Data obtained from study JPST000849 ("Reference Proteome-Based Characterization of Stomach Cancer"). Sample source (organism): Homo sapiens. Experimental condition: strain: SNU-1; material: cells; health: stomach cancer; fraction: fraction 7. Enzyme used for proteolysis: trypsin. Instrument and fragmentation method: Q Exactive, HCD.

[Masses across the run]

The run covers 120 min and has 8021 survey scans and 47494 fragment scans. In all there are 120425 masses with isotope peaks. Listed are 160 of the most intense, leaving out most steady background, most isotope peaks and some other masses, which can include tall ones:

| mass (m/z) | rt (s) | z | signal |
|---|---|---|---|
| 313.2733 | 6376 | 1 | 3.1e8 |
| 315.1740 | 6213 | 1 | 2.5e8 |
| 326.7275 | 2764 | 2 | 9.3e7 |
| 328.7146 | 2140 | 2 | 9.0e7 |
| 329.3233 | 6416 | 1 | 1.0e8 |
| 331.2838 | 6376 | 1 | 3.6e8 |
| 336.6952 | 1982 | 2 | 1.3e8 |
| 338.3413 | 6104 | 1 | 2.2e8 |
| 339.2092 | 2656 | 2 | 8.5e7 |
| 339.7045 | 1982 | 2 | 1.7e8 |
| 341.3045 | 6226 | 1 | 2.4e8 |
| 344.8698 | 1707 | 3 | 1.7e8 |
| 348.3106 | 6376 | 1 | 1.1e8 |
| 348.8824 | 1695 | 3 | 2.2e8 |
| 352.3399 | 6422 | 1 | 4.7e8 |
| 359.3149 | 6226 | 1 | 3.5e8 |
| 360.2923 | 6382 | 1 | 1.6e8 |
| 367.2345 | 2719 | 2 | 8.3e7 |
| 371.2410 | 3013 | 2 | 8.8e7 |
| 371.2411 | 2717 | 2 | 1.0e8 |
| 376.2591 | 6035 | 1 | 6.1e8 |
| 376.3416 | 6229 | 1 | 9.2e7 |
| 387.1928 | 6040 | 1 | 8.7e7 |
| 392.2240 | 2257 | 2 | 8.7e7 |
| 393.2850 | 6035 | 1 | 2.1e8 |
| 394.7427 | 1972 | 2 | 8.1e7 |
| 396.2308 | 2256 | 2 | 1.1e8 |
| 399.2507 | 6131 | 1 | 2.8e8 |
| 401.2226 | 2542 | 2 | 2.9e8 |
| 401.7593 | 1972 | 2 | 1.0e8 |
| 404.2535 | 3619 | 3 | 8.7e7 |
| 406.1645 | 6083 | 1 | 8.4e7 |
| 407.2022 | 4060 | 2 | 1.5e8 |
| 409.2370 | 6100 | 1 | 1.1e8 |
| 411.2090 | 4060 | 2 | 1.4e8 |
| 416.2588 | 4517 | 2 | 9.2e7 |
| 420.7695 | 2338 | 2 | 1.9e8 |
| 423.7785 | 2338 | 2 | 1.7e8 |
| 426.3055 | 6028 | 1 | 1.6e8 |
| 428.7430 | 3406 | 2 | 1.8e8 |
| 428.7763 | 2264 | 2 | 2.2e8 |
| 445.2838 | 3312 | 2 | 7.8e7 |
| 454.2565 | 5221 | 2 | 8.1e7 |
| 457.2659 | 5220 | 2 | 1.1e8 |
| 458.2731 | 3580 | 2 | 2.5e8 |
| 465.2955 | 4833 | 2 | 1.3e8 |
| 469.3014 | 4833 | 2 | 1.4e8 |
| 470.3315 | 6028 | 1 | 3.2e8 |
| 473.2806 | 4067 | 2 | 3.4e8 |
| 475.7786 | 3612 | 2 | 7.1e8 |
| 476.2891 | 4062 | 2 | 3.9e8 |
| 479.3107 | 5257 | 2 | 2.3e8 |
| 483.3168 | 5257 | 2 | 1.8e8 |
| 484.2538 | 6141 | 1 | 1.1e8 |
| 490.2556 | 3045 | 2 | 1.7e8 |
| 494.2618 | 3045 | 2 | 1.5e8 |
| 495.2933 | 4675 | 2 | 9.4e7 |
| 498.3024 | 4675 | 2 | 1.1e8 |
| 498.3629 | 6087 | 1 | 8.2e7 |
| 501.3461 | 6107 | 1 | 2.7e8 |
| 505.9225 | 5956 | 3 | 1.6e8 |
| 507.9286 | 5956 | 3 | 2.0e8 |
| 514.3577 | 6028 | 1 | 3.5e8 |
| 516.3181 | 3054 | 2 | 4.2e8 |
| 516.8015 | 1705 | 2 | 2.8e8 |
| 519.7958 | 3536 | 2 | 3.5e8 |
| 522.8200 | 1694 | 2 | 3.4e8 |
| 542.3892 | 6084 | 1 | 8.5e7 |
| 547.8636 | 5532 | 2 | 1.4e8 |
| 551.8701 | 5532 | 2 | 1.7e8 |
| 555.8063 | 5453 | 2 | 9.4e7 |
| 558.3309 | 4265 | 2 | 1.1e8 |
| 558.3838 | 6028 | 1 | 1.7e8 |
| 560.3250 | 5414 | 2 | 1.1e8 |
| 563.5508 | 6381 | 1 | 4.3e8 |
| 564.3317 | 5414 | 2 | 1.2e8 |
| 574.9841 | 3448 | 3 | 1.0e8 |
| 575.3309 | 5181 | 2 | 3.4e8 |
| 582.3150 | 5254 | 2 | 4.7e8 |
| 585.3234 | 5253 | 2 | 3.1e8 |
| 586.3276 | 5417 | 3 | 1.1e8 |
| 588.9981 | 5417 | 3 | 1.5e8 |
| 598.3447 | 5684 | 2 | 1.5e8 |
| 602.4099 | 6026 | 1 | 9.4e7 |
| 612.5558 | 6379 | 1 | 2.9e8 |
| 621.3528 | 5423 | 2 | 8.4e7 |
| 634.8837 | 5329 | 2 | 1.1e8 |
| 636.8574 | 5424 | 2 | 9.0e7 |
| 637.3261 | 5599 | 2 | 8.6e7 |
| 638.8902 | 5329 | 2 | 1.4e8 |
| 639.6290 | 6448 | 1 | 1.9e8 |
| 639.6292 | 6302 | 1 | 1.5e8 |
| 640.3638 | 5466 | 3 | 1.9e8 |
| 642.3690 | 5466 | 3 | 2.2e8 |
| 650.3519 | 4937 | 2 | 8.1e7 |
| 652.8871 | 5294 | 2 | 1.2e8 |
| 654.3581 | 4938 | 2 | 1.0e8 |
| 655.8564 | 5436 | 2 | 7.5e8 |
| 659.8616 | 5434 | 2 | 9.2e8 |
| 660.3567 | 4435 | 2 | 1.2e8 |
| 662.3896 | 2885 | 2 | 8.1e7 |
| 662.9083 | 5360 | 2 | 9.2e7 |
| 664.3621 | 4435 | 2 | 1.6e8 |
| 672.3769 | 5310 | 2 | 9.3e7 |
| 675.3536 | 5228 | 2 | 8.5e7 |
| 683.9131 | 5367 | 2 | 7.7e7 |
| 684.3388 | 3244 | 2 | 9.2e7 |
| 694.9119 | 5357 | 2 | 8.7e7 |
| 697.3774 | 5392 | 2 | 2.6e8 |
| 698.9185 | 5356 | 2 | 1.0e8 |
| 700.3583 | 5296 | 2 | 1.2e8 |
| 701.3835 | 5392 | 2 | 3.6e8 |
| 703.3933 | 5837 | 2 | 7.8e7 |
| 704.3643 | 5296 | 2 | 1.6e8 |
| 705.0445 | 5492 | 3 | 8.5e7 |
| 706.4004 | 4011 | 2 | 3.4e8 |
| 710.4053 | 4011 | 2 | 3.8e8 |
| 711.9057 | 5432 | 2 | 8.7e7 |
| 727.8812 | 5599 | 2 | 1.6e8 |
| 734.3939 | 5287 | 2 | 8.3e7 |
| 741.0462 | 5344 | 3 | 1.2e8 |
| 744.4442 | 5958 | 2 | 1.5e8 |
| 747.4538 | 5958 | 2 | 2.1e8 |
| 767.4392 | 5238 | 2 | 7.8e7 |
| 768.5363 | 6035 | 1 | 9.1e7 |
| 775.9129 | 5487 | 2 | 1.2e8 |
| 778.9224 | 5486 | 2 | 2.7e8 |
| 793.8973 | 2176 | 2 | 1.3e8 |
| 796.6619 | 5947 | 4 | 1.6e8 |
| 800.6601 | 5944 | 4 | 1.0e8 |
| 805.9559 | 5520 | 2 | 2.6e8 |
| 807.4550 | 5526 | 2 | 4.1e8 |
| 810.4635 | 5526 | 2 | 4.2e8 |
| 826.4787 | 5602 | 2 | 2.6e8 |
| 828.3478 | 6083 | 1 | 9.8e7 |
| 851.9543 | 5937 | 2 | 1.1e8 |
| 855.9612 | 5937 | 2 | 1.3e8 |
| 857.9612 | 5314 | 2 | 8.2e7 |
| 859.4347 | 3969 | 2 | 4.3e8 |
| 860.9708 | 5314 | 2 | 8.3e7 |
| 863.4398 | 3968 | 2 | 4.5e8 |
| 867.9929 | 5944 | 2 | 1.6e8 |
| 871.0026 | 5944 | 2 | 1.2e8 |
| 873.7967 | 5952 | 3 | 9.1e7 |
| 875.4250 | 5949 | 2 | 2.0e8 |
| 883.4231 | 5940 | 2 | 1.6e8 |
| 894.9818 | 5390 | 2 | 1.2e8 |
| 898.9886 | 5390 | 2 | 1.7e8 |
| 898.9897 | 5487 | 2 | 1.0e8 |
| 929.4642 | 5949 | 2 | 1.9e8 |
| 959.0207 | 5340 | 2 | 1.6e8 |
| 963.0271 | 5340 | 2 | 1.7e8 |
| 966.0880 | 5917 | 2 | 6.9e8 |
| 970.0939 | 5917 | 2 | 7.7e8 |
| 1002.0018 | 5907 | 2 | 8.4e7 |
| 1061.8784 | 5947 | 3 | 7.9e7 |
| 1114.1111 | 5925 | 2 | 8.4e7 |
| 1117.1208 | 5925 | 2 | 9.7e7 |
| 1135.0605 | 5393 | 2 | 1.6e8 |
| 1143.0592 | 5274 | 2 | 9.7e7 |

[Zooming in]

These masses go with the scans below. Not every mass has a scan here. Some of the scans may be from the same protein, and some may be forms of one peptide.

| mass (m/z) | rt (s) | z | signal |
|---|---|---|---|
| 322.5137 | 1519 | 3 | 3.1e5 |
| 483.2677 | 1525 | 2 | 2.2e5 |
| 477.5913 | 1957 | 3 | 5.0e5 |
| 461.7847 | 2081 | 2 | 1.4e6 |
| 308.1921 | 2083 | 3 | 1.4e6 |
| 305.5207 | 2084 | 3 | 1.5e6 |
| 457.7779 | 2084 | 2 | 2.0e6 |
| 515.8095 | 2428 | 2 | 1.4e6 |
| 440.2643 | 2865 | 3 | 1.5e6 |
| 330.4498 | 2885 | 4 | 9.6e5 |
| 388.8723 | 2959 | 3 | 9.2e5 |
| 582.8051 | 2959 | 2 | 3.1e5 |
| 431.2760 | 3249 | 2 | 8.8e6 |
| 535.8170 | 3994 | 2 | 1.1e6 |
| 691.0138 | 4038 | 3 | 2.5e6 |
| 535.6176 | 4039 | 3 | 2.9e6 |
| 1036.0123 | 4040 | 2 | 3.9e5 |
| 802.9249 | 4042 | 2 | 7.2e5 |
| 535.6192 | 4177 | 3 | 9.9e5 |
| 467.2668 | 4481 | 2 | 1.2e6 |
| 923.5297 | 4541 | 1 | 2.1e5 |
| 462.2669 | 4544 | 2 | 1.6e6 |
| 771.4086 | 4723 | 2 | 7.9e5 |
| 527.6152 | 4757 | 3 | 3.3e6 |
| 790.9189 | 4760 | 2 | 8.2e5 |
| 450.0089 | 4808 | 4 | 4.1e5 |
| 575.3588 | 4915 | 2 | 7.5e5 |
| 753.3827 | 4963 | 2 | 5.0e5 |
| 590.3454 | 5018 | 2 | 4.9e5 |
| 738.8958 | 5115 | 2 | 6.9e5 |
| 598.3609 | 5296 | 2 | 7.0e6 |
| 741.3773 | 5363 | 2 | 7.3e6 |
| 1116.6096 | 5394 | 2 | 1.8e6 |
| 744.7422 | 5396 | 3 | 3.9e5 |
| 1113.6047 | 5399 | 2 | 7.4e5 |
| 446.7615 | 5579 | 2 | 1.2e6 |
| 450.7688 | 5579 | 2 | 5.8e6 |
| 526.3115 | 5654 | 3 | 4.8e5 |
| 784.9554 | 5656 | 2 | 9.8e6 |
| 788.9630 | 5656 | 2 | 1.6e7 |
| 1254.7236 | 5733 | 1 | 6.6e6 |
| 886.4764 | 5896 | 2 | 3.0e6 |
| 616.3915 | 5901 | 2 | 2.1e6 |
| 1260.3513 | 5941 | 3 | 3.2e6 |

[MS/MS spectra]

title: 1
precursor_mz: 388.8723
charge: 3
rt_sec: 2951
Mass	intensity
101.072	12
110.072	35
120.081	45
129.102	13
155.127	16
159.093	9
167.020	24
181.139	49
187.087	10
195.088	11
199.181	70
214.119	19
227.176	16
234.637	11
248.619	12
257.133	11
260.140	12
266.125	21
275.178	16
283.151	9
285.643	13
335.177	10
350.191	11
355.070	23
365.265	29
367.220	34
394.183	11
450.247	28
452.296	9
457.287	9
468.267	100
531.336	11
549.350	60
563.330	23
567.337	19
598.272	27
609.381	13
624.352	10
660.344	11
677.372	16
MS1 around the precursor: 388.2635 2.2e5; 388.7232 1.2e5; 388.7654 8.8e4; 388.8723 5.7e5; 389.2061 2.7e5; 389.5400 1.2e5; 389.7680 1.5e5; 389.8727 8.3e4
Candidate sequences:
1) AGHQFGVTWR(+6.02) - 99%
Peak assignments:
ion	m/z
a2	101.07
Imm-H	110.07
Imm-F	120.08
Imm-W	159.09
y1	181.14
internal GH	195.09
y3++	234.64
b3	266.13
y2-NH3	350.19
y2	367.22
b4	394.18
y7++	450.25
y3	468.27
y4	567.34
b6	598.27
y5	624.35

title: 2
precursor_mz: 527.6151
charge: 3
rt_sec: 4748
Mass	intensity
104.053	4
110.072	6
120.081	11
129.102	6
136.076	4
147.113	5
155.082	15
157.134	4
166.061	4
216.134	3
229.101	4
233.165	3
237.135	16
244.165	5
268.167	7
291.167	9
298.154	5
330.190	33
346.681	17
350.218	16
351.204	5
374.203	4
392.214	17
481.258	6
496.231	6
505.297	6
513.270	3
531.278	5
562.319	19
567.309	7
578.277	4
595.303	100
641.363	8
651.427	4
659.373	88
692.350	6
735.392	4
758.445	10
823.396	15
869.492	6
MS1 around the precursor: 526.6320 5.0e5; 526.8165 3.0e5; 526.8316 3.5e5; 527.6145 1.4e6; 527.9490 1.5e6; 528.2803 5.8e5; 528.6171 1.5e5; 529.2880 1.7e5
Candidate sequences:
1) VHLMNPMVPGLTGSK - 99%
Peak assignments:
ion	m/z
Imm-M	104.05
Imm-H	110.07
y1-H2O	129.10
y1	147.11
internal PG	155.08
y2-H2O	216.13
internal PM	229.10
b2	237.14
internal PGL	268.17
y3	291.17
b5++	298.15
y7++	330.19
b6++	346.68
b3	350.22
y4-H2O	374.20
y4	392.21
b4	481.26
internal HLMN	496.23
y5	505.30
internal PGLTGS	513.27
y6	562.32
a5	567.31
b5-NH3	578.28
b5	595.30
y7-H2O	641.36
y7	659.37
b6	692.35
y8	758.45
b7	823.40

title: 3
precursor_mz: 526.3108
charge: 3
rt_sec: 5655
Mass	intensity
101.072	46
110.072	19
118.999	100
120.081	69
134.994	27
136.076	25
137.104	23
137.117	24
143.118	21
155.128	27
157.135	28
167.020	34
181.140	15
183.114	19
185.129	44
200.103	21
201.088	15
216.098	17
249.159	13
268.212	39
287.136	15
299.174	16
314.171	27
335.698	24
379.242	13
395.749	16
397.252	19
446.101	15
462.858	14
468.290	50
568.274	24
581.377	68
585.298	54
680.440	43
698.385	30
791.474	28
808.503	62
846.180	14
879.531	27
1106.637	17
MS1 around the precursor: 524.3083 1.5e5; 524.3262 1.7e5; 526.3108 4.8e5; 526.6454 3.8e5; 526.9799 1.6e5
Candidate sequences:
1) LASQANIAQVLAELK(+8.01) - 99%
Peak assignments:
ion	m/z
Imm-Q	101.07
y1-H2O	137.12
y1	155.13
a2	157.14
b2	185.13
internal QA	200.10
internal AE	201.09
internal SQ	216.10
y2	268.21
internal ASQ	287.14
internal ANI	299.17
internal LAE	314.17
y3-H2O	379.24
y7-H2O++	395.75
y3	397.25
y4	468.29
b6-NH3	568.27
y5	581.38
b6	585.30
y6	680.44
b7	698.39
y7-NH3	791.47
y7	808.50
y8	879.53

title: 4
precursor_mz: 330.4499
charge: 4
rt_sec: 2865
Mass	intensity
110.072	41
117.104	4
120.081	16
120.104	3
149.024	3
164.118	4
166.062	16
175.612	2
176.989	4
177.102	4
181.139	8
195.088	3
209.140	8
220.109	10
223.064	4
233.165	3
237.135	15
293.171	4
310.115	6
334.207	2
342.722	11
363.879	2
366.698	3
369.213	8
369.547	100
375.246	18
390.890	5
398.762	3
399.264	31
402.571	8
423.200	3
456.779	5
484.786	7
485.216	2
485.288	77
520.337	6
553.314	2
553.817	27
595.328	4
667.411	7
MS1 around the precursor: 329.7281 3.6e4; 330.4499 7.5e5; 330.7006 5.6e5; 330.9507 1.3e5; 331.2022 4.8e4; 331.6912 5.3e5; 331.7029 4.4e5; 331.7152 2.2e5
Candidate sequences:
1) LVHGDIFR(+6.02)PPR(+6.02) - 99%
Peak assignments:
ion	m/z
Imm-H	110.07
Imm-F	120.08
b3++	175.61
y1	181.14
internal HG	195.09
internal VH-CO	209.14
internal VH	237.14
internal HGD	310.12
y5-NH3++	334.21
y5++	342.72
y9+++	369.55
y3	375.25
y6++	399.26
y10+++	402.57
internal HGDI	423.20
y7++	456.78
y8++	485.29
y4-NH3	520.34
y9++	553.82
y5-NH3	667.41

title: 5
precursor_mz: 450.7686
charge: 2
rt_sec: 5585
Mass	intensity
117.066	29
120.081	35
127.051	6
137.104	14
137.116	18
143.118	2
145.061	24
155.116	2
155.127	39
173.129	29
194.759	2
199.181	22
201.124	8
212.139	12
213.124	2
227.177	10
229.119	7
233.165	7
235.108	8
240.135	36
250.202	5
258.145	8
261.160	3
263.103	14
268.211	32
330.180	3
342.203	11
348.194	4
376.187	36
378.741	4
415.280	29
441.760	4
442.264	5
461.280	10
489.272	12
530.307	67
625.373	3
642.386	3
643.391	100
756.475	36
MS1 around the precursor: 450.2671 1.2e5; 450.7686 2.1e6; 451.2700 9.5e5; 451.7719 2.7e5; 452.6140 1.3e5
Candidate sequences:
1) GSLLDFLK(+8.01) - 99%
Peak assignments:
ion	m/z
a2	117.07
Imm-F	120.08
b2-H2O	127.05
y1-H2O	137.12
b2	145.06
y1	155.13
internal SL-CO	173.13
internal LL-CO	199.18
internal SL	201.12
internal LL	227.18
internal LD	229.12
internal FL-CO	233.17
internal DF-CO	235.11
b3-H2O	240.14
y2-H2O	250.20
b3	258.15
internal FL	261.16
internal DF	263.10
y2	268.21
internal LLD	342.20
internal LDF	376.19
y6++	378.74
y3	415.28
precursor-H2O++	441.76
internal LLDF	489.27
y4	530.31
y5	643.39
y6	756.48

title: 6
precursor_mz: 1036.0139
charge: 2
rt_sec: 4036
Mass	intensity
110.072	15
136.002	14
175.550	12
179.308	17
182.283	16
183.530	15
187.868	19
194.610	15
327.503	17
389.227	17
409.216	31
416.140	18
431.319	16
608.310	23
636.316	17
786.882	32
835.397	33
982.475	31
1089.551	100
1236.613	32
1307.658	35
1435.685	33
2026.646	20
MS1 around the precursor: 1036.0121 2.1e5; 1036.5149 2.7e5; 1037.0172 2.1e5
Candidate sequences:
1) GAVEAAHQAFPGWAGQSPGAR(+6.02) - 90%
Peak assignments:
ion	m/z
Imm-H	110.07
y4-NH3	389.23
a7	608.31
b7	636.32
y15++	786.88
b9	835.40
b10	982.48
y11	1089.55
y12	1236.61
y13	1307.66

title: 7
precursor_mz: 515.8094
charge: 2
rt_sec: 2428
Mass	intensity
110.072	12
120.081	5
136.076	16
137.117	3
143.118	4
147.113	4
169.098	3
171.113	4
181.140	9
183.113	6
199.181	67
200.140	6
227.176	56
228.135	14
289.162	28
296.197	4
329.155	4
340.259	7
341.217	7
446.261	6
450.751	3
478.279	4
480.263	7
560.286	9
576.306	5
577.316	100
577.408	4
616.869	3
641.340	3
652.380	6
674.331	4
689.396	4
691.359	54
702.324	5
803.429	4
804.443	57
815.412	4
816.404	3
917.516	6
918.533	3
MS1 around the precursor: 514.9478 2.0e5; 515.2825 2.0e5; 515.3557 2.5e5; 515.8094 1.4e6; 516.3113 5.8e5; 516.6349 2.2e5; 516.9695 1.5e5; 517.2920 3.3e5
Candidate sequences:
1) LLLNPGNQR(+6.02) - 99%
Peak assignments:
ion	m/z
y1	181.14
a2	199.18
internal LN-CO	200.14
b2	227.18
internal LN	228.14
y5++	289.16
b3	340.26
internal LLN	341.22
y8-NH3++	450.75
y4	480.26
y5-NH3	560.29
y5	577.32
y6-NH3	674.33
y6	691.36
y7	804.44

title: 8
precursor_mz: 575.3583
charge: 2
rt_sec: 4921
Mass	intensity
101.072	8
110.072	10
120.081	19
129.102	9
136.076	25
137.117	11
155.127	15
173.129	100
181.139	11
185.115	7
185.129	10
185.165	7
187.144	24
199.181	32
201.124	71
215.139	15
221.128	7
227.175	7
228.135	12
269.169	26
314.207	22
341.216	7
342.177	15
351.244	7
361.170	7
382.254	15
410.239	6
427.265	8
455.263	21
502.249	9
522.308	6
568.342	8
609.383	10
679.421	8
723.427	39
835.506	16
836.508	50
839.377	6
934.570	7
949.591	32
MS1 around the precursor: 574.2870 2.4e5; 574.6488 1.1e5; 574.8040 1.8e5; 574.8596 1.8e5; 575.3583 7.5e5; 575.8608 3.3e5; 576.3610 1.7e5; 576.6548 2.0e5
Candidate sequences:
1) SLILNNIINK(+8.01) - 99%
Peak assignments:
ion	m/z
y1-H2O	137.12
y1	155.13
a2	173.13
internal LI-CO	199.18
b2	201.12
internal LI	227.18
internal LN	228.14
y2	269.17
b3	314.21
internal ILN	341.22
internal LNN	342.18
y3	382.25
y7-NH3++	410.24
internal ILNN	455.26
y5	609.38
y6	723.43
y7	836.51
y8	949.59

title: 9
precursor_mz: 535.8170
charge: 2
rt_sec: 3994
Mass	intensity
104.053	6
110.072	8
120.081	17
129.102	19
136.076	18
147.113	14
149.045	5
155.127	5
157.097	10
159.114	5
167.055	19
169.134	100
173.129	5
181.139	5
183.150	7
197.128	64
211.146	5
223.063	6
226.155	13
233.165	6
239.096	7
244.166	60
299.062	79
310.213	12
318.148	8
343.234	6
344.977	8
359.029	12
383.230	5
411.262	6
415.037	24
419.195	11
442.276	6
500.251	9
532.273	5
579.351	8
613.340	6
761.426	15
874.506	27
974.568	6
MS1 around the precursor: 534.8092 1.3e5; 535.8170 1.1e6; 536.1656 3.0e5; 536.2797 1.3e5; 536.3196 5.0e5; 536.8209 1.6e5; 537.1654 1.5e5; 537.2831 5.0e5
Candidate sequences:
1) PVLTSVMVPK - 99%
Peak assignments:
ion	m/z
Imm-M	104.05
y1-H2O	129.10
y1	147.11
a2	169.13
b2	197.13
y2-H2O	226.16
y2	244.17
b3	310.21
internal SVM	318.15
y3	343.23
b4	411.26
internal TSVM	419.20
b6-H2O	579.35
y7	761.43
y8	874.51

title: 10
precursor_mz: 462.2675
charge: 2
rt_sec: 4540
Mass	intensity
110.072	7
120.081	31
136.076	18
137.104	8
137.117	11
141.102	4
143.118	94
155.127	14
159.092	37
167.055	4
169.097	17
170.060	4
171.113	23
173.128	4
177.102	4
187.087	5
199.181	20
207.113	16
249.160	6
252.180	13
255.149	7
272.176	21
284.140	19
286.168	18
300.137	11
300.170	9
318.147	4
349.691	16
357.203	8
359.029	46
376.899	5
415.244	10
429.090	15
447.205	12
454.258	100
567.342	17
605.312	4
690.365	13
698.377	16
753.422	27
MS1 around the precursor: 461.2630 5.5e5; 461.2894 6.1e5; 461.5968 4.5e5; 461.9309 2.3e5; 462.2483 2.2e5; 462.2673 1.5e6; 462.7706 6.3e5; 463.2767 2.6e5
Candidate sequences:
1) AVWLPAMK(+8.01) - 99%
Peak assignments:
ion	m/z
y1-H2O	137.12
internal PA-CO	141.10
a2	143.12
y1	155.13
Imm-W	159.09
internal PA	169.10
b2	171.11
internal WL-CO	272.18
y2	286.17
internal PAM	300.14
internal WL	300.17
y3	357.20
y4	454.26
y5	567.34
y6	753.42

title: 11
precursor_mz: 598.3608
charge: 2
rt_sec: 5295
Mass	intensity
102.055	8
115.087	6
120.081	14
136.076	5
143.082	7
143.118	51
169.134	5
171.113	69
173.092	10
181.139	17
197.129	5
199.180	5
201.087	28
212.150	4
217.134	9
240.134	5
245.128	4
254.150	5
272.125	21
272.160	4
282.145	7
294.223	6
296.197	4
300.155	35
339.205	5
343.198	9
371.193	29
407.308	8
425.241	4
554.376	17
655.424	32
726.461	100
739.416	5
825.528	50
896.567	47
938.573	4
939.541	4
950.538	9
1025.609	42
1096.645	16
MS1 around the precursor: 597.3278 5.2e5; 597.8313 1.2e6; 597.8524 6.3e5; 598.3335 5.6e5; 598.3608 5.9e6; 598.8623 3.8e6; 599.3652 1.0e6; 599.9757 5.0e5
Candidate sequences:
1) VAEAVATFLIR(+6.02) - 99%
Peak assignments:
ion	m/z
Imm-E	102.06
Imm-F	120.08
a2	143.12
b2	171.11
internal AT	173.09
y1	181.14
internal AE	201.09
internal AEA	272.13
a3	272.16
b3-H2O	282.15
y2	294.22
b3	300.16
a4	343.20
b4	371.19
y3	407.31
y4	554.38
y5	655.42
y6	726.46
y7	825.53
y8	896.57
y9	1025.61
y10	1096.65

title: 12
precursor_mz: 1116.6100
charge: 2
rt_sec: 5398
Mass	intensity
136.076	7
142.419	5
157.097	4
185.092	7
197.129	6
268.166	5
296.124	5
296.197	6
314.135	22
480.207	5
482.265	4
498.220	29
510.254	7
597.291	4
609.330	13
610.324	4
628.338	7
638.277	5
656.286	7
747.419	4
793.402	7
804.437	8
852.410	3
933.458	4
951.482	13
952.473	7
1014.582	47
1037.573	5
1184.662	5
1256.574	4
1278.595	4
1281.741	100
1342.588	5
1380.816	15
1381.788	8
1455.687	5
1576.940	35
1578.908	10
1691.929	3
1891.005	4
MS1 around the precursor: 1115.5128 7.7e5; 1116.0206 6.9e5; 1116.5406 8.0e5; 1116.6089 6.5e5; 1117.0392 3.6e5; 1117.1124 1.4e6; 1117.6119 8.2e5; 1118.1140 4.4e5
Candidate sequences:
1) ASPSPTDPVVPAVPIGPPPAGFR(+6.02) - 90%
Peak assignments:
ion	m/z
internal SP-CO	157.10
internal SP	185.09
internal PV	197.13
internal VPA	268.17
internal PTD-H2O	296.12
internal PVV	296.20
internal PTD	314.14
internal PSPTD	498.22
internal PTDPV	510.25
b7-H2O	638.28
b7	656.29
y7	747.42
y8	804.44
b9	852.41
b10-H2O	933.46
b10	951.48
y10	1014.58
y21++	1037.57
y13	1281.74
y14	1380.82
y16	1576.94
y17	1691.93

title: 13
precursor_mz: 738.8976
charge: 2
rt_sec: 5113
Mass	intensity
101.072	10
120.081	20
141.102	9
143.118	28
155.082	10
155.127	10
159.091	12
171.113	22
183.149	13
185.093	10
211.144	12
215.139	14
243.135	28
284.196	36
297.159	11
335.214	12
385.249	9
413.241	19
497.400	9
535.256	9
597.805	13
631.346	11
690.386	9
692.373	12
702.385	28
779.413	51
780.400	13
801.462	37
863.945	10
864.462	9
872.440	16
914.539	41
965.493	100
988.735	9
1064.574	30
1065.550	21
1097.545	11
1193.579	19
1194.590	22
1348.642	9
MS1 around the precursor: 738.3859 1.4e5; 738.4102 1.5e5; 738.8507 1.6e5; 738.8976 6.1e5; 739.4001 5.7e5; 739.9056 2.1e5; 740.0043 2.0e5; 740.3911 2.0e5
Candidate sequences:
1) GILEVWSTQQGPR(+6.02) - 99%
Peak assignments:
ion	m/z
Imm-Q	101.07
a2	143.12
internal GP	155.08
Imm-W	159.09
b2	171.11
internal LE-CO	215.14
internal LE	243.14
b3	284.20
y3	335.21
a4	385.25
b4	413.24
y6	692.37
y7	779.41
y8	965.49

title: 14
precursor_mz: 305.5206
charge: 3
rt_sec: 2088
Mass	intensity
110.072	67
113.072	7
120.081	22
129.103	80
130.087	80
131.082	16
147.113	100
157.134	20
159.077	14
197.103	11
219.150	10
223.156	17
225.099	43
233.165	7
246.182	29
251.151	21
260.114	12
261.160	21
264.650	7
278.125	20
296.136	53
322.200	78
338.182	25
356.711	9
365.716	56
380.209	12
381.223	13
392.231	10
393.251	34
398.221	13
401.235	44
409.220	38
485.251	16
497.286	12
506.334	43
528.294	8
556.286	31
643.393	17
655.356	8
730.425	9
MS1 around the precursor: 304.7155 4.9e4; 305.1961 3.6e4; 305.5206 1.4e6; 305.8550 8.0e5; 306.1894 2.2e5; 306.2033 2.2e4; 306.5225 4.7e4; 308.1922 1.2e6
Candidate sequences:
1) LASHIFVK - 99%
Peak assignments:
ion	m/z
Imm-H	110.07
Imm-F	120.08
y1-H2O	129.10
y1-NH3	130.09
internal AS-CO	131.08
y1	147.11
a2	157.13
internal AS	159.08
internal SH-CO	197.10
internal HI-CO	223.16
internal SH	225.10
internal IF-CO	233.17
y2	246.18
internal HI	251.15
internal IF	261.16
internal ASH-H2O	278.13
internal ASH	296.14
y5++	322.20
internal SHI	338.18
y6-H2O++	356.71
y6++	365.72
a4	381.22
y7-H2O++	392.23
y3	393.25
internal HIF	398.22
y7++	401.24
b4	409.22
internal SHIF	485.25
internal HIFV	497.29
y4	506.33
y5	643.39
y6	730.43

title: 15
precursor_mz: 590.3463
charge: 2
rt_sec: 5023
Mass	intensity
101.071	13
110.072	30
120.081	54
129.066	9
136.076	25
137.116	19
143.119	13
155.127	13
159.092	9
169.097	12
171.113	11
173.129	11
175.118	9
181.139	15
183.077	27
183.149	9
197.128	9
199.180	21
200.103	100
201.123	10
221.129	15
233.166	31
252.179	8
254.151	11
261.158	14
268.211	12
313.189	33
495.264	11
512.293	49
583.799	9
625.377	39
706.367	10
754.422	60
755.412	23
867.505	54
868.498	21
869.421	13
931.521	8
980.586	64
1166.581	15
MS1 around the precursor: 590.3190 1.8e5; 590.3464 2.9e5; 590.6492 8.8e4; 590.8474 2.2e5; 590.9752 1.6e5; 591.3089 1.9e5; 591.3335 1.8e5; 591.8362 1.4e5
Candidate sequences:
1) AQLLELPYAR(+6.02) - 99%
Peak assignments:
ion	m/z
Imm-Q	101.07
Imm-Y	136.08
y1	181.14
b2-NH3	183.08
b2	200.10
y2	252.18
b3	313.19
y4-NH3	495.26
y4	512.29
y5	625.38
y6	754.42
y7	867.51
y8	980.59

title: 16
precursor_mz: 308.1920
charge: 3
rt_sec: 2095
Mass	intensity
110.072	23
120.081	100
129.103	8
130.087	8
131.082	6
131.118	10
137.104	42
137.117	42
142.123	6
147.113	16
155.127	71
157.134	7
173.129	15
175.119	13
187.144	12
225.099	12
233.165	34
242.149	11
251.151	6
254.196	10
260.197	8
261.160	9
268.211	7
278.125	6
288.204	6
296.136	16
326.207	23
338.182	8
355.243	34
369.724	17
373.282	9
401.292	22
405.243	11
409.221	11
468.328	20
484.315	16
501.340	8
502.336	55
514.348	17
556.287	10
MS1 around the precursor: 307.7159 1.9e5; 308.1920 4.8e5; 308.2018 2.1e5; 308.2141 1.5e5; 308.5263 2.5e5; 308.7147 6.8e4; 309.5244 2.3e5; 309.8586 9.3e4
Relative to scan 14, this peptide measures about 8.01 Da heavier. The peaks in common include scan 14's b4. Shifted by that mass, divided by the ion's charge: scan 14's y1 to 155.13, y2 to 254.20, y4 to 514.35, y5++ to 326.21, y6++ to 369.72.
Candidate sequences:
1) LASHIFVK(+8.01) - 99%
Peak assignments:
ion	m/z
Imm-H	110.07
Imm-F	120.08
y1-H2O	137.12
y1	155.13
a2	157.13
y2	254.20
internal ASH-H2O	278.13
internal ASH	296.14
y5++	326.21
internal SHI	338.18
y6++	369.72
y7++	405.24
b4	409.22
y4	514.35

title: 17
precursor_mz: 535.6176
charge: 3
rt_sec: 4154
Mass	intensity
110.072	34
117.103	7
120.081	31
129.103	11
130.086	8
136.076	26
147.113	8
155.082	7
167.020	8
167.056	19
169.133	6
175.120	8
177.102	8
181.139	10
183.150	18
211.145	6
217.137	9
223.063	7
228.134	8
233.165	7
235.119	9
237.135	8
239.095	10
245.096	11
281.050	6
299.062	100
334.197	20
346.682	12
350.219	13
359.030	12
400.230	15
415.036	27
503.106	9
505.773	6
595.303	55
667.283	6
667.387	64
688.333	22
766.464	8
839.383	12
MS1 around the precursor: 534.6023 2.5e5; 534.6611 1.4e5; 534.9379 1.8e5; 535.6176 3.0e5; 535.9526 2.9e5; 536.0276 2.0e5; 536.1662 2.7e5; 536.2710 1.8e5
Against scan 2, the neutral mass is about 24.01 Da heavier. The peaks in common include that scan's b2, b3, b5 and b6++.
Candidate sequences:
1) VHLMNPM(+15.99)VPGLTGSK(+8.01) - 99%
Peak assignments:
ion	m/z
Imm-H	110.07
b2	237.14
y7++	334.20
b6++	346.68
b3	350.22
y4	400.23
y10++	505.77
b5	595.30
y7	667.39
b7	839.38

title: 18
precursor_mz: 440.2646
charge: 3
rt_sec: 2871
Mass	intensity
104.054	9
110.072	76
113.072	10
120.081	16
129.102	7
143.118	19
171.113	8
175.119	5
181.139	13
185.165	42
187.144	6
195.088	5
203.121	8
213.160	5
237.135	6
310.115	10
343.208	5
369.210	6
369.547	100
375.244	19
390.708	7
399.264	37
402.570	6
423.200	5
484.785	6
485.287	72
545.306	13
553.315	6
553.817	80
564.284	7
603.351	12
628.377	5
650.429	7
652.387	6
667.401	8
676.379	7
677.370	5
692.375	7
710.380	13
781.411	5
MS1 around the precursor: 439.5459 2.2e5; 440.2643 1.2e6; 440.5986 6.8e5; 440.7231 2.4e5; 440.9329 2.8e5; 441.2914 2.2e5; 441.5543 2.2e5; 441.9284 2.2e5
The same neutral mass as scan 4, in a different charge state and at about the same time. Recurring here: that scan's y1, y3, y6++, y8++, y9++, y9+++ and y10+++.
Candidate sequences:
1) LVHGDIFR(+6.02)PPR(+6.02) - 99%
Peak assignments:
ion	m/z
Imm-H	110.07
Imm-F	120.08
y1	181.14
a2	185.17
internal HG	195.09
b2	213.16
internal VH	237.14
internal HGD	310.12
y9+++	369.55
y3	375.24
y6++	399.26
y10+++	402.57
internal HGDI	423.20
y8++	485.29
y9-NH3++	545.31
y9++	553.82
y10++	603.35

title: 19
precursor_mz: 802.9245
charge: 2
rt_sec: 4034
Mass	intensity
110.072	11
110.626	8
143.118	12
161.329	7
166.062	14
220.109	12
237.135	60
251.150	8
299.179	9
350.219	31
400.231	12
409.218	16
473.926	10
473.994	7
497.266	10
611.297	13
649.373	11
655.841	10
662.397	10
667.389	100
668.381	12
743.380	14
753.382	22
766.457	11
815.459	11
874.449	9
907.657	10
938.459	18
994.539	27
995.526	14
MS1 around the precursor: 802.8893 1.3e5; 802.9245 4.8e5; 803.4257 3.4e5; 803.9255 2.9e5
The same neutral mass as scan 17, in a different charge state, but 2 min earlier. A modification may sit on another residue here, which would move the fragments between the two sites. Recurring here: that scan's b2, b3, y4 and y7.
Candidate sequences:
1) VHLM(+15.99)NPMVPGLTGSK(+8.01) - 99%
Peak assignments:
ion	m/z
Imm-H	110.07
b2	237.14
internal HL	251.15
y3	299.18
b3	350.22
y4	400.23
b5	611.30
y7-H2O	649.37
y7	667.39
y14++	753.38
y8	766.46
b8	938.46
y10	994.54

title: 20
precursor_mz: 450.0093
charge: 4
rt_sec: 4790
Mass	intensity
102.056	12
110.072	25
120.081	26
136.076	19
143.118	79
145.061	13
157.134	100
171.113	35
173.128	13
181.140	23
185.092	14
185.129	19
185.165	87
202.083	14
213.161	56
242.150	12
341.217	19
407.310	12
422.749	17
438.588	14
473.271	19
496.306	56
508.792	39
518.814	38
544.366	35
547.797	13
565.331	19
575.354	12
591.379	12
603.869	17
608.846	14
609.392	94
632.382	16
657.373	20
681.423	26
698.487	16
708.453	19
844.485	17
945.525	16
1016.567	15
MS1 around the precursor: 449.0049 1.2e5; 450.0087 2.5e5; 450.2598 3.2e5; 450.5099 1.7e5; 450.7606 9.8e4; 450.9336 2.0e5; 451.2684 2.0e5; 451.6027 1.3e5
Candidate sequences:
1) AIGIEPSLATYHHIIR(+6.02) - 99%
Peak assignments:
ion	m/z
Imm-E	102.06
Imm-H	110.07
Imm-Y	136.08
internal IG-CO	143.12
a2	157.13
internal IG	171.11
y1	181.14
internal PS	185.09
b2	185.13
b3	242.15
y5++	341.22
y3	407.31
y6++	422.75
y11+++	438.59
y7++	473.27
y8++	508.79
y4	544.37
y9++	565.33
y10++	608.85
y11++	657.37
y5	681.42
y6	844.49
y7	945.53
y8	1016.57

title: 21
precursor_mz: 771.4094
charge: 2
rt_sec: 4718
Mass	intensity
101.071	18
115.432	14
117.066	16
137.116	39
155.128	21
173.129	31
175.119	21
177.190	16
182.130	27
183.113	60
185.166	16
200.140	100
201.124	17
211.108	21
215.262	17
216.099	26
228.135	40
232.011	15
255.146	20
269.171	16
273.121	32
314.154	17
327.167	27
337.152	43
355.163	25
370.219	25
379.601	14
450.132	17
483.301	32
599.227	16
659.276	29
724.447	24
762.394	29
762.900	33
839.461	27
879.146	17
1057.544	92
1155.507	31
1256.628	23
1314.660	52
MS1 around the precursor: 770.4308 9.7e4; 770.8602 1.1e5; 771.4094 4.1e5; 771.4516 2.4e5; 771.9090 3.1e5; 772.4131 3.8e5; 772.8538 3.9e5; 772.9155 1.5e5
Candidate sequences:
1) QVGSISMDLQLTNK(+8.01) - 99%
Peak assignments:
ion	m/z
a1	101.07
y1-H2O	137.12
y1	155.13
internal SI-CO	173.13
internal SI-H2O	183.11
a2	200.14
internal SI	201.12
b2-NH3	211.11
internal TN	216.10
b2	228.14
y2	269.17
b4-NH3	355.16
y3	370.22
y4	483.30
y6	724.45
precursor-NH3++	762.90
y9	1057.54
b12-NH3	1256.63

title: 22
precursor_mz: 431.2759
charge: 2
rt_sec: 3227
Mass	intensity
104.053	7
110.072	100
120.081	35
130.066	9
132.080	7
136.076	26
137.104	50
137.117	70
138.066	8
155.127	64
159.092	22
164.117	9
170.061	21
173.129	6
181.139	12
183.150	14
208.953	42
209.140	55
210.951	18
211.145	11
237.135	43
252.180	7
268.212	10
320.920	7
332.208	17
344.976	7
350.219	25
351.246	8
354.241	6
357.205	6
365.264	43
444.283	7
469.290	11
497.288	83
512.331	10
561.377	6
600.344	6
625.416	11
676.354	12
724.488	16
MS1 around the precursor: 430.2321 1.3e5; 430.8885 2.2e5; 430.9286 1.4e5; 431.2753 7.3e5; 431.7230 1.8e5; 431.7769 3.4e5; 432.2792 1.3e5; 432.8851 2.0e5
Candidate sequences:
1) HVLFPLK(+8.01) - 99%
Peak assignments:
ion	m/z
Imm-H	110.07
Imm-F	120.08
y1-H2O	137.12
y1	155.13
internal PL-CO	183.15
a2	209.14
internal PL	211.15
b2	237.14
y2	268.21
b3-H2O	332.21
b3	350.22
y3	365.26
a4	469.29
b4	497.29
y4	512.33
y5	625.42
y6	724.49

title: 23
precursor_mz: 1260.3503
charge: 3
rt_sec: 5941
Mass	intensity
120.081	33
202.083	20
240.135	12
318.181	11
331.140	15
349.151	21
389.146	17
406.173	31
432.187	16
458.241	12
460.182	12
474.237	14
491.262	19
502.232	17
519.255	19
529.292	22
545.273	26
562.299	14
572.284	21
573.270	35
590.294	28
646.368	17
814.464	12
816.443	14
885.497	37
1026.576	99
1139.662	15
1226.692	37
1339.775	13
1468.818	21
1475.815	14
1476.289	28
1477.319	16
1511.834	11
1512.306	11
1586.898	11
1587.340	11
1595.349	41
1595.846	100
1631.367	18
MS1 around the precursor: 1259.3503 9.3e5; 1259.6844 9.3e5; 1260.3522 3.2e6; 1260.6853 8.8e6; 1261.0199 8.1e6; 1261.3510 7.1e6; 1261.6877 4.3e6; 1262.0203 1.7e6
Candidate sequences:
1) NSFGLAPAAPLQVHAPLSPNQTVEISLPLSTVGSVMK(+8.01) - 90%
Peak assignments:
ion	m/z
Imm-F	120.08
b2	202.08
internal APA	240.14
internal FGL	318.18
b3-H2O	331.14
b3	349.15
b4-NH3	389.15
b4	406.17
a5	491.26
b5-NH3	502.23
b5	519.26
y5	529.29
a6	562.30
b6-H2O	572.28
b6-NH3	573.27
b6	590.29
internal PLQVHA	646.37
y8	816.44
y10	1026.58
y11	1139.66
y12	1226.69
y13	1339.78
y14	1468.82
y28++	1475.82

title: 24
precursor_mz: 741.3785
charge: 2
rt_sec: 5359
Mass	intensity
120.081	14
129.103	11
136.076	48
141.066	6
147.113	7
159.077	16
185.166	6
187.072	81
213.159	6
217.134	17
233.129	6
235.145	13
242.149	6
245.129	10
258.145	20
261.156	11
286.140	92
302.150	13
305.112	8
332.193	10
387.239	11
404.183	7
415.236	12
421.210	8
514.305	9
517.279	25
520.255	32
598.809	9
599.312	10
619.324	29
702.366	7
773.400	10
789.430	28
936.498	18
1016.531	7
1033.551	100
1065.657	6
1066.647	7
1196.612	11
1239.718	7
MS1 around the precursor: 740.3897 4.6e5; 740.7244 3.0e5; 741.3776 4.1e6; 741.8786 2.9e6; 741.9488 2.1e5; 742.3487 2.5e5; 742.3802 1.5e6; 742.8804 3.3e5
Candidate sequences:
1) GEVYPFGIVGMANK - 99%
Peak assignments:
ion	m/z
Imm-F	120.08
y1-H2O	129.10
Imm-Y	136.08
y1	147.11
a2	159.08
internal IV-CO	185.17
b2	187.07
internal IV	213.16
internal PF-CO	217.13
internal PF	245.13
a3	258.15
y2	261.16
b3	286.14
internal PFG	302.15
y3	332.19
internal PFGI	415.24
internal PFGIV	514.31
y10++	517.28
y5	520.26
y11++	598.81
y11++ M+1	599.31
y6	619.32
y8	789.43
y9	936.50
y10-NH3	1016.53
y10	1033.55
y11	1196.61

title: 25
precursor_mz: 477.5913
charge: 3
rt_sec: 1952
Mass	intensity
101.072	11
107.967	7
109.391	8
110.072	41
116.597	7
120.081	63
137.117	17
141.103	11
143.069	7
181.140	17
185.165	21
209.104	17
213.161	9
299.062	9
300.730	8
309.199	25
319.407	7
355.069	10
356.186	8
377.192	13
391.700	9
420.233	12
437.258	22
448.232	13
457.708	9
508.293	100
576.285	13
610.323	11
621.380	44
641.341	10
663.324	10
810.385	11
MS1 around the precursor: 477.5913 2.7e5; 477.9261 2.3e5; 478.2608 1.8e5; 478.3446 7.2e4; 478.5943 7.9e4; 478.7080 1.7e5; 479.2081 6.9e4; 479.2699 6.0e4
Candidate sequences:
1) APAHAQSFLAQQR(+6.02) - 99%
Peak assignments:
ion	m/z
Imm-Q	101.07
Imm-H	110.07
Imm-F	120.08
a2	141.10
y1	181.14
internal AH	209.10
y2	309.20
b4	377.19
y3-NH3	420.23
y3	437.26
b5	448.23
y4	508.29
y5	621.38
b7	663.32
b8	810.39

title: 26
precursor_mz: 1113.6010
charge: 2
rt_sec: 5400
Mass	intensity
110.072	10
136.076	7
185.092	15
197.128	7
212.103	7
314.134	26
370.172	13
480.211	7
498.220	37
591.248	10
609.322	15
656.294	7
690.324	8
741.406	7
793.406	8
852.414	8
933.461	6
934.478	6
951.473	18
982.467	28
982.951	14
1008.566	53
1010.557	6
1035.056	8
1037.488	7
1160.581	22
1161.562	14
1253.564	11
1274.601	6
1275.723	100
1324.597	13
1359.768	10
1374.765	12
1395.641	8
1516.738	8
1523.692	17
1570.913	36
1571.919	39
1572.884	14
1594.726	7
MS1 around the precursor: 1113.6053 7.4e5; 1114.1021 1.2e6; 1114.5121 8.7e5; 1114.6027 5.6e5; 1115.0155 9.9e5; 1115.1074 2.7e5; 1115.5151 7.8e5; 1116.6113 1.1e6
Compared with scan 12, this peptide measures about 6.02 Da lighter. Shared peaks include that scan's b7, b9 and b10. Moved by the same mass: scan 12's y7 to 741.41, y10 to 1008.57, y13 to 1275.72, y16 to 1570.91.
Candidate sequences:
1) ASPSPTDPVVPAVPIGPPPAGFR - 60%
Peak assignments:
ion	m/z
internal PTD	314.13
internal PSPTD	498.22
internal PTDPVV	609.32
b7	656.29
y7	741.41
b9	852.41
b10-H2O	933.46
b10	951.47
y10	1008.57
y13	1275.72
y16	1570.91
y16 M+1	1571.92

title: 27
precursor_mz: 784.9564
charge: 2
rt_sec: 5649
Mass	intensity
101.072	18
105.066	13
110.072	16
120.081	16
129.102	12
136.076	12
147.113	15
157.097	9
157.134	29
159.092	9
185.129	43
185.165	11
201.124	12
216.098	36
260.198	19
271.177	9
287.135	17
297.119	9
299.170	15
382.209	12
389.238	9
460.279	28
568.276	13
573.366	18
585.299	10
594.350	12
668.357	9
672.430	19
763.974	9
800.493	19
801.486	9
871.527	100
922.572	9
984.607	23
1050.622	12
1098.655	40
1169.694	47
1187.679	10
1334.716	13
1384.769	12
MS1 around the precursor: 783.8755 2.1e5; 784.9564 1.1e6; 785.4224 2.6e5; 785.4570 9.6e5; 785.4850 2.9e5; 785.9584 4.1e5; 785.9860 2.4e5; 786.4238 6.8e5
Compared with scan 3, this peptide measures about 8.01 Da lighter. Recurring here: scan 3's b2 and b6. Moved by the same mass: that scan's y1 to 147.11, y2 to 260.20, y3 to 389.24, y4 to 460.28, y5 to 573.37.
Candidate sequences:
1) LASQANIAQVLAELK - 99%
Peak assignments:
ion	m/z
Imm-Q	101.07
y1-H2O	129.10
y1	147.11
a2	157.13
b2	185.13
internal SQ	216.10
y2	260.20
internal ASQ	287.14
internal ANI	299.17
b4-H2O	382.21
y3	389.24
y4	460.28
b6-NH3	568.28
y5	573.37
b6	585.30
y6	672.43
y7	800.49
y8	871.53
y9	984.61
y10	1098.66
y11	1169.69
y13	1384.77

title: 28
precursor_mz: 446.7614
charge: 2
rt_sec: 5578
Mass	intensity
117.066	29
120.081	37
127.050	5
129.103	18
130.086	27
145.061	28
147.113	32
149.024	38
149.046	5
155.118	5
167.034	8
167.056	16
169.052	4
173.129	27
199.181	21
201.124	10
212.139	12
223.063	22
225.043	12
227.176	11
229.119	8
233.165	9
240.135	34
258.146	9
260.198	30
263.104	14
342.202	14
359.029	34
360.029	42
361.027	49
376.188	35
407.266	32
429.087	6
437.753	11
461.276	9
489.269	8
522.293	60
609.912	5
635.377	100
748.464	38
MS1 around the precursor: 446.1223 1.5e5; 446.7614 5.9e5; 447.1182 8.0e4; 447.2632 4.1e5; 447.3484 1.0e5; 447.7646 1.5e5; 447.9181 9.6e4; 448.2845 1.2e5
Relative to scan 5, this peptide measures about 8.01 Da lighter. The peaks in common include scan 5's b2 and b3. Shifted by that mass: that scan's y1 to 147.11, y2 to 260.20, y3 to 407.27, y4 to 522.29, y5 to 635.38.
Candidate sequences:
1) GSLLDFLK - 99%
Peak assignments:
ion	m/z
a2	117.07
Imm-F	120.08
b2-H2O	127.05
y1-H2O	129.10
y1-NH3	130.09
b2	145.06
y1	147.11
internal SL-CO	173.13
internal LL-CO	199.18
internal SL	201.12
internal LL	227.18
internal LD	229.12
b3-H2O	240.14
b3	258.15
y2	260.20
internal DF	263.10
internal LLD	342.20
internal LDF	376.19
y3	407.27
precursor-H2O++	437.75
internal LLDF	489.27
y4	522.29
y5	635.38
y6	748.46

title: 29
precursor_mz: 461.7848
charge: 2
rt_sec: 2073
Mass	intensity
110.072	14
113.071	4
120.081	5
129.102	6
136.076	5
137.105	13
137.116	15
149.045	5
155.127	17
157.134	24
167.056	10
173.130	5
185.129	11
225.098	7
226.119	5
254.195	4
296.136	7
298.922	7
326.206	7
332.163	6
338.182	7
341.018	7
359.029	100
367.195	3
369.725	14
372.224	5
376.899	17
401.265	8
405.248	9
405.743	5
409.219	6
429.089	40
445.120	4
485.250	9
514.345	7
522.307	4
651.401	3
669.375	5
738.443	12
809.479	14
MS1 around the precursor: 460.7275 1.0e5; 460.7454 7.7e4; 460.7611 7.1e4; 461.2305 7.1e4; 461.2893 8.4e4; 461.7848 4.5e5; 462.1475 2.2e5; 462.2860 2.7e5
Same neutral mass as scan 16, in a different charge state and at about the same time. Shared peaks include that scan's b4, y1, y2, y4, y5++, y6++ and y7++.
Candidate sequences:
1) LASHIFVK(+8.01) - 99%
Peak assignments:
ion	m/z
Imm-H	110.07
Imm-F	120.08
y1-H2O	137.12
y1	155.13
a2	157.13
b2	185.13
y2	254.20
internal ASH	296.14
y5++	326.21
internal SHI	338.18
y6++	369.73
y3	401.27
y7++	405.25
b4	409.22
internal SHIF	485.25
y4	514.35
b5	522.31
y5	651.40
b6	669.38
y6	738.44
y7	809.48

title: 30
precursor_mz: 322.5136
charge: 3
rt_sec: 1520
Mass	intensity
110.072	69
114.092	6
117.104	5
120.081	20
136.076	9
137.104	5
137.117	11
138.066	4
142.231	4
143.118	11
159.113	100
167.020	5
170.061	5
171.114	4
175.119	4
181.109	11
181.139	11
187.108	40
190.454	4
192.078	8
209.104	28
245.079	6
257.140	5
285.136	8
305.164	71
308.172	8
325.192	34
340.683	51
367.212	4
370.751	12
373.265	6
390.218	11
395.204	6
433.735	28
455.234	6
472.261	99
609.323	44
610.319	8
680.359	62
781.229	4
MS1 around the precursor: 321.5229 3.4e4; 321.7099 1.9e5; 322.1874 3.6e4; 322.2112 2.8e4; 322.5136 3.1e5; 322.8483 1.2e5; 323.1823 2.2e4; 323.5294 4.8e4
Candidate sequences:
1) VSVAHFGSR(+6.02) - 99%
Peak assignments:
ion	m/z
Imm-H	110.07
Imm-F	120.08
internal VA-CO	143.12
a2	159.11
internal VA	171.11
internal AH-CO	181.11
y1	181.14
b2	187.11
internal AH	209.10
internal HF-CO	257.14
internal HF	285.14
y5++	305.16
internal VAH	308.17
y3	325.19
y6++	340.68
y7++	390.22
internal SVAH	395.20
y8++	433.74
y4-NH3	455.23
y4	472.26
y5	609.32
y6	680.36

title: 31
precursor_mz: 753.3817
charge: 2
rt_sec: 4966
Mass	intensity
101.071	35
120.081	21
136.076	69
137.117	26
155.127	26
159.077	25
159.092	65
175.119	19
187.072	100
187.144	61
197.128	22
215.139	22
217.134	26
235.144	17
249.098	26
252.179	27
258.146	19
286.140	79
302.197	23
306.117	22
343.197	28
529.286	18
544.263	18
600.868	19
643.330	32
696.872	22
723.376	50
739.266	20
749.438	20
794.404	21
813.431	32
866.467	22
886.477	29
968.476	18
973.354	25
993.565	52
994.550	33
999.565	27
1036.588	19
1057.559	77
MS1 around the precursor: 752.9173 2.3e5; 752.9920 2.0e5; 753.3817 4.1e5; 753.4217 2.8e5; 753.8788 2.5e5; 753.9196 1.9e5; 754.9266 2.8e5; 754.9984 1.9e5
Compared with scan 24, the neutral mass is about 24.01 Da heavier. Recurring here: scan 24's b2 and b3. Moved by the same mass, divided by the ion's charge: scan 24's y5 to 544.26, y6 to 643.33, y8 to 813.43, y10 to 1057.56, y10++ to 529.29.
Candidate sequences:
1) GEVYPFGIVGM(+15.99)ANK(+8.01) - 99%
Peak assignments:
ion	m/z
Imm-F	120.08
Imm-Y	136.08
y1-H2O	137.12
y1	155.13
a2	159.08
b2	187.07
a3	258.15
b3	286.14
y10++	529.29
y5	544.26
y6	643.33
y8-CH4SO	749.44
y8	813.43
y10-CH4SO	993.57
y10	1057.56

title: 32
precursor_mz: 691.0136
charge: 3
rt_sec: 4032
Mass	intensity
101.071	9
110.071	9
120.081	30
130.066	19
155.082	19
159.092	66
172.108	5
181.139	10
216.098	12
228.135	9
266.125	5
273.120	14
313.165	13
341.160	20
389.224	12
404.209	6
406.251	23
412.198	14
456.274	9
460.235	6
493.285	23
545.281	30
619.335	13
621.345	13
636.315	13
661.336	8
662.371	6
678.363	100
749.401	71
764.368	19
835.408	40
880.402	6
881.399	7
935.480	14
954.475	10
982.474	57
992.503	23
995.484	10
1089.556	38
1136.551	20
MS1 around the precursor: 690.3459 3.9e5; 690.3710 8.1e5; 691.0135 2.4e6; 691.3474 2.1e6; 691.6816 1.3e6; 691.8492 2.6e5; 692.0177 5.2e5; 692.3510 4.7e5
The same neutral mass as scan 6, in a different charge state and at about the same time. Shared peaks include that scan's b7, b9, b10 and y11.
Candidate sequences:
1) GAVEAAHQAFPGWAGQSPGAR(+6.02) - 99%
Peak assignments:
ion	m/z
a2	101.07
Imm-H	110.07
Imm-F	120.08
internal PG	155.08
Imm-W	159.09
y1	181.14
internal QS	216.10
b3	228.14
internal HQ	266.13
internal GQS	273.12
internal PGW	341.16
y4-NH3	389.22
y4	406.25
internal PGWA	412.20
y5	493.29
y11++	545.28
y6	621.35
b7	636.32
y7-NH3	661.34
y7	678.36
y8	749.40
b8	764.37
b9	835.41
y9	935.48
a10	954.48
b10	982.47
y10	992.50
y11	1089.56
b12	1136.55

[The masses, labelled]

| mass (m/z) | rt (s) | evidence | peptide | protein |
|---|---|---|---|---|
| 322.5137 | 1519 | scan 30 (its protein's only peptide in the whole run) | VSVAHFGSR(+6.02) | LLGL2 (rests on one peptide) |
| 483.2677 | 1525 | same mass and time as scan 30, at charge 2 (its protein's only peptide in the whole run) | VSVAHFGSR(+6.02) | LLGL2 (rests on one peptide) |
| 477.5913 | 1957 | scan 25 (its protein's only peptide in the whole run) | APAHAQSFLAQQR(+6.02) | HOOK2 (rests on one peptide) |
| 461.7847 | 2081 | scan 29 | LASHIFVK(+8.01) | TJP1 |
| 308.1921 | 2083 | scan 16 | LASHIFVK(+8.01) | TJP1 |
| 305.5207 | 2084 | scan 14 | LASHIFVK | TJP1 |
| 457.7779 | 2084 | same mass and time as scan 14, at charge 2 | LASHIFVK | TJP1 |
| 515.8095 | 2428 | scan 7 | LLLNPGNQR(+6.02) | YES1 |
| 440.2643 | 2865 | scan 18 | LVHGDIFR(+6.02)PPR(+6.02) | TM9SF2 |
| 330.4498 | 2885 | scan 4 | LVHGDIFR(+6.02)PPR(+6.02) | TM9SF2 |
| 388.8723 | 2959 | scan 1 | AGHQFGVTWR(+6.02) | PTCD3 |
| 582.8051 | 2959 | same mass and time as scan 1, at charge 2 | AGHQFGVTWR(+6.02) | PTCD3 |
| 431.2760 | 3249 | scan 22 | HVLFPLK(+8.01) | YARS1 |
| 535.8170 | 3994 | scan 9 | PVLTSVMVPK | DIDO1 |
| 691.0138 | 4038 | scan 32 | GAVEAAHQAFPGWAGQSPGAR(+6.02) | ALDH16A1 |
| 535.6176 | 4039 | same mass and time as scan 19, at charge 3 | VHLM(+15.99)NPMVPGLTGSK(+8.01) | YARS1 |
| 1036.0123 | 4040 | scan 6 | GAVEAAHQAFPGWAGQSPGAR(+6.02) | ALDH16A1 |
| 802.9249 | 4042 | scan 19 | VHLM(+15.99)NPMVPGLTGSK(+8.01) | YARS1 |
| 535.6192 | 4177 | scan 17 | VHLMNPM(+15.99)VPGLTGSK(+8.01) | YARS1 |
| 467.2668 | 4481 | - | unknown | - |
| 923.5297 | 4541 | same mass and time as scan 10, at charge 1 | AVWLPAMK(+8.01) | AP1B1 |
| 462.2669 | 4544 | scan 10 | AVWLPAMK(+8.01) | AP1B1 |
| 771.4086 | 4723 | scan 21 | QVGSISMDLQLTNK(+8.01) | AP1B1 |
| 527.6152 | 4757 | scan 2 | VHLMNPMVPGLTGSK | YARS1 |
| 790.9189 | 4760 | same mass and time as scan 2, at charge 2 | VHLMNPMVPGLTGSK | YARS1 |
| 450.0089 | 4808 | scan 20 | AIGIEPSLATYHHIIR(+6.02) | PTCD3 |
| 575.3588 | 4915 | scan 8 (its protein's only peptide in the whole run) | SLILNNIINK(+8.01) | KNTC1 (rests on one peptide) |
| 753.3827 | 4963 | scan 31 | GEVYPFGIVGM(+15.99)ANK(+8.01) | CSDE1 |
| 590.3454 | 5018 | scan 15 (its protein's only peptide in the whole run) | AQLLELPYAR(+6.02) | SERPINB9 (rests on one peptide) |
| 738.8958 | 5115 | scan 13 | GILEVWSTQQGPR(+6.02) | RAB3GAP2 |
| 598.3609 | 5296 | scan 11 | VAEAVATFLIR(+6.02) | PPME1 |
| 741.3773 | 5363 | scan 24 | GEVYPFGIVGMANK | CSDE1 |
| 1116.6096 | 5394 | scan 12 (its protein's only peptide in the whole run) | ASPSPTDPVVPAVPIGPPPAGFR(+6.02) | PC (rests on one peptide) |
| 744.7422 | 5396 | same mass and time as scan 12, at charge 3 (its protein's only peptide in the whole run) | ASPSPTDPVVPAVPIGPPPAGFR(+6.02) | PC (rests on one peptide) |
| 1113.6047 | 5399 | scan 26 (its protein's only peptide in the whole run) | ASPSPTDPVVPAVPIGPPPAGFR (uncertain) | PC, if the peptide is right (rests on one peptide) |
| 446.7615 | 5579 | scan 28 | GSLLDFLK | YES1 (or a close relative) |
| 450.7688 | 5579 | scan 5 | GSLLDFLK(+8.01) | YES1 (or a close relative) |
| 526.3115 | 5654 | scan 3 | LASQANIAQVLAELK(+8.01) | AP1B1 (or a close relative) |
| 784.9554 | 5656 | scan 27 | LASQANIAQVLAELK | AP1B1 (or a close relative) |
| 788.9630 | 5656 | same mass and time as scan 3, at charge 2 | LASQANIAQVLAELK(+8.01) | AP1B1 (or a close relative) |
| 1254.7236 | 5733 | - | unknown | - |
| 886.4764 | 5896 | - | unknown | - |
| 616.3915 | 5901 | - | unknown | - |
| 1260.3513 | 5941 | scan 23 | NSFGLAPAAPLQVHAPLSPNQTVEISLPLSTVGSVMK(+8.01) | AP1B1 |

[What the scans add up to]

- Scans 1 and 20: 2 peptides of Small ribosomal subunit protein mS39 (PTCD3, Q96EY7). These scans cover residues 230-239 and 362-377 of its 689 residues.
- Scans 2, 17, 19 and 22: 2 peptides of Tyrosine--tRNA ligase, cytoplasmic (YARS1, P54577). These scans cover residues 208-222 and 266-272 of its 528 residues.
- Scans 3, 10, 21, 23 and 27: 4 peptides of AP-1 complex subunit beta-1 (AP1B1, Q10567). These scans cover residues 345-359, 721-728, 741-754 and 769-805 of its 949 residues. 1 of the peptides could also come from a close relative.
- Scans 5, 7 and 28: 2 peptides of Tyrosine-protein kinase Yes (YES1, P07947). These scans cover residues 171-179 and 354-361 of its 543 residues. 1 of the peptides could also come from a close relative.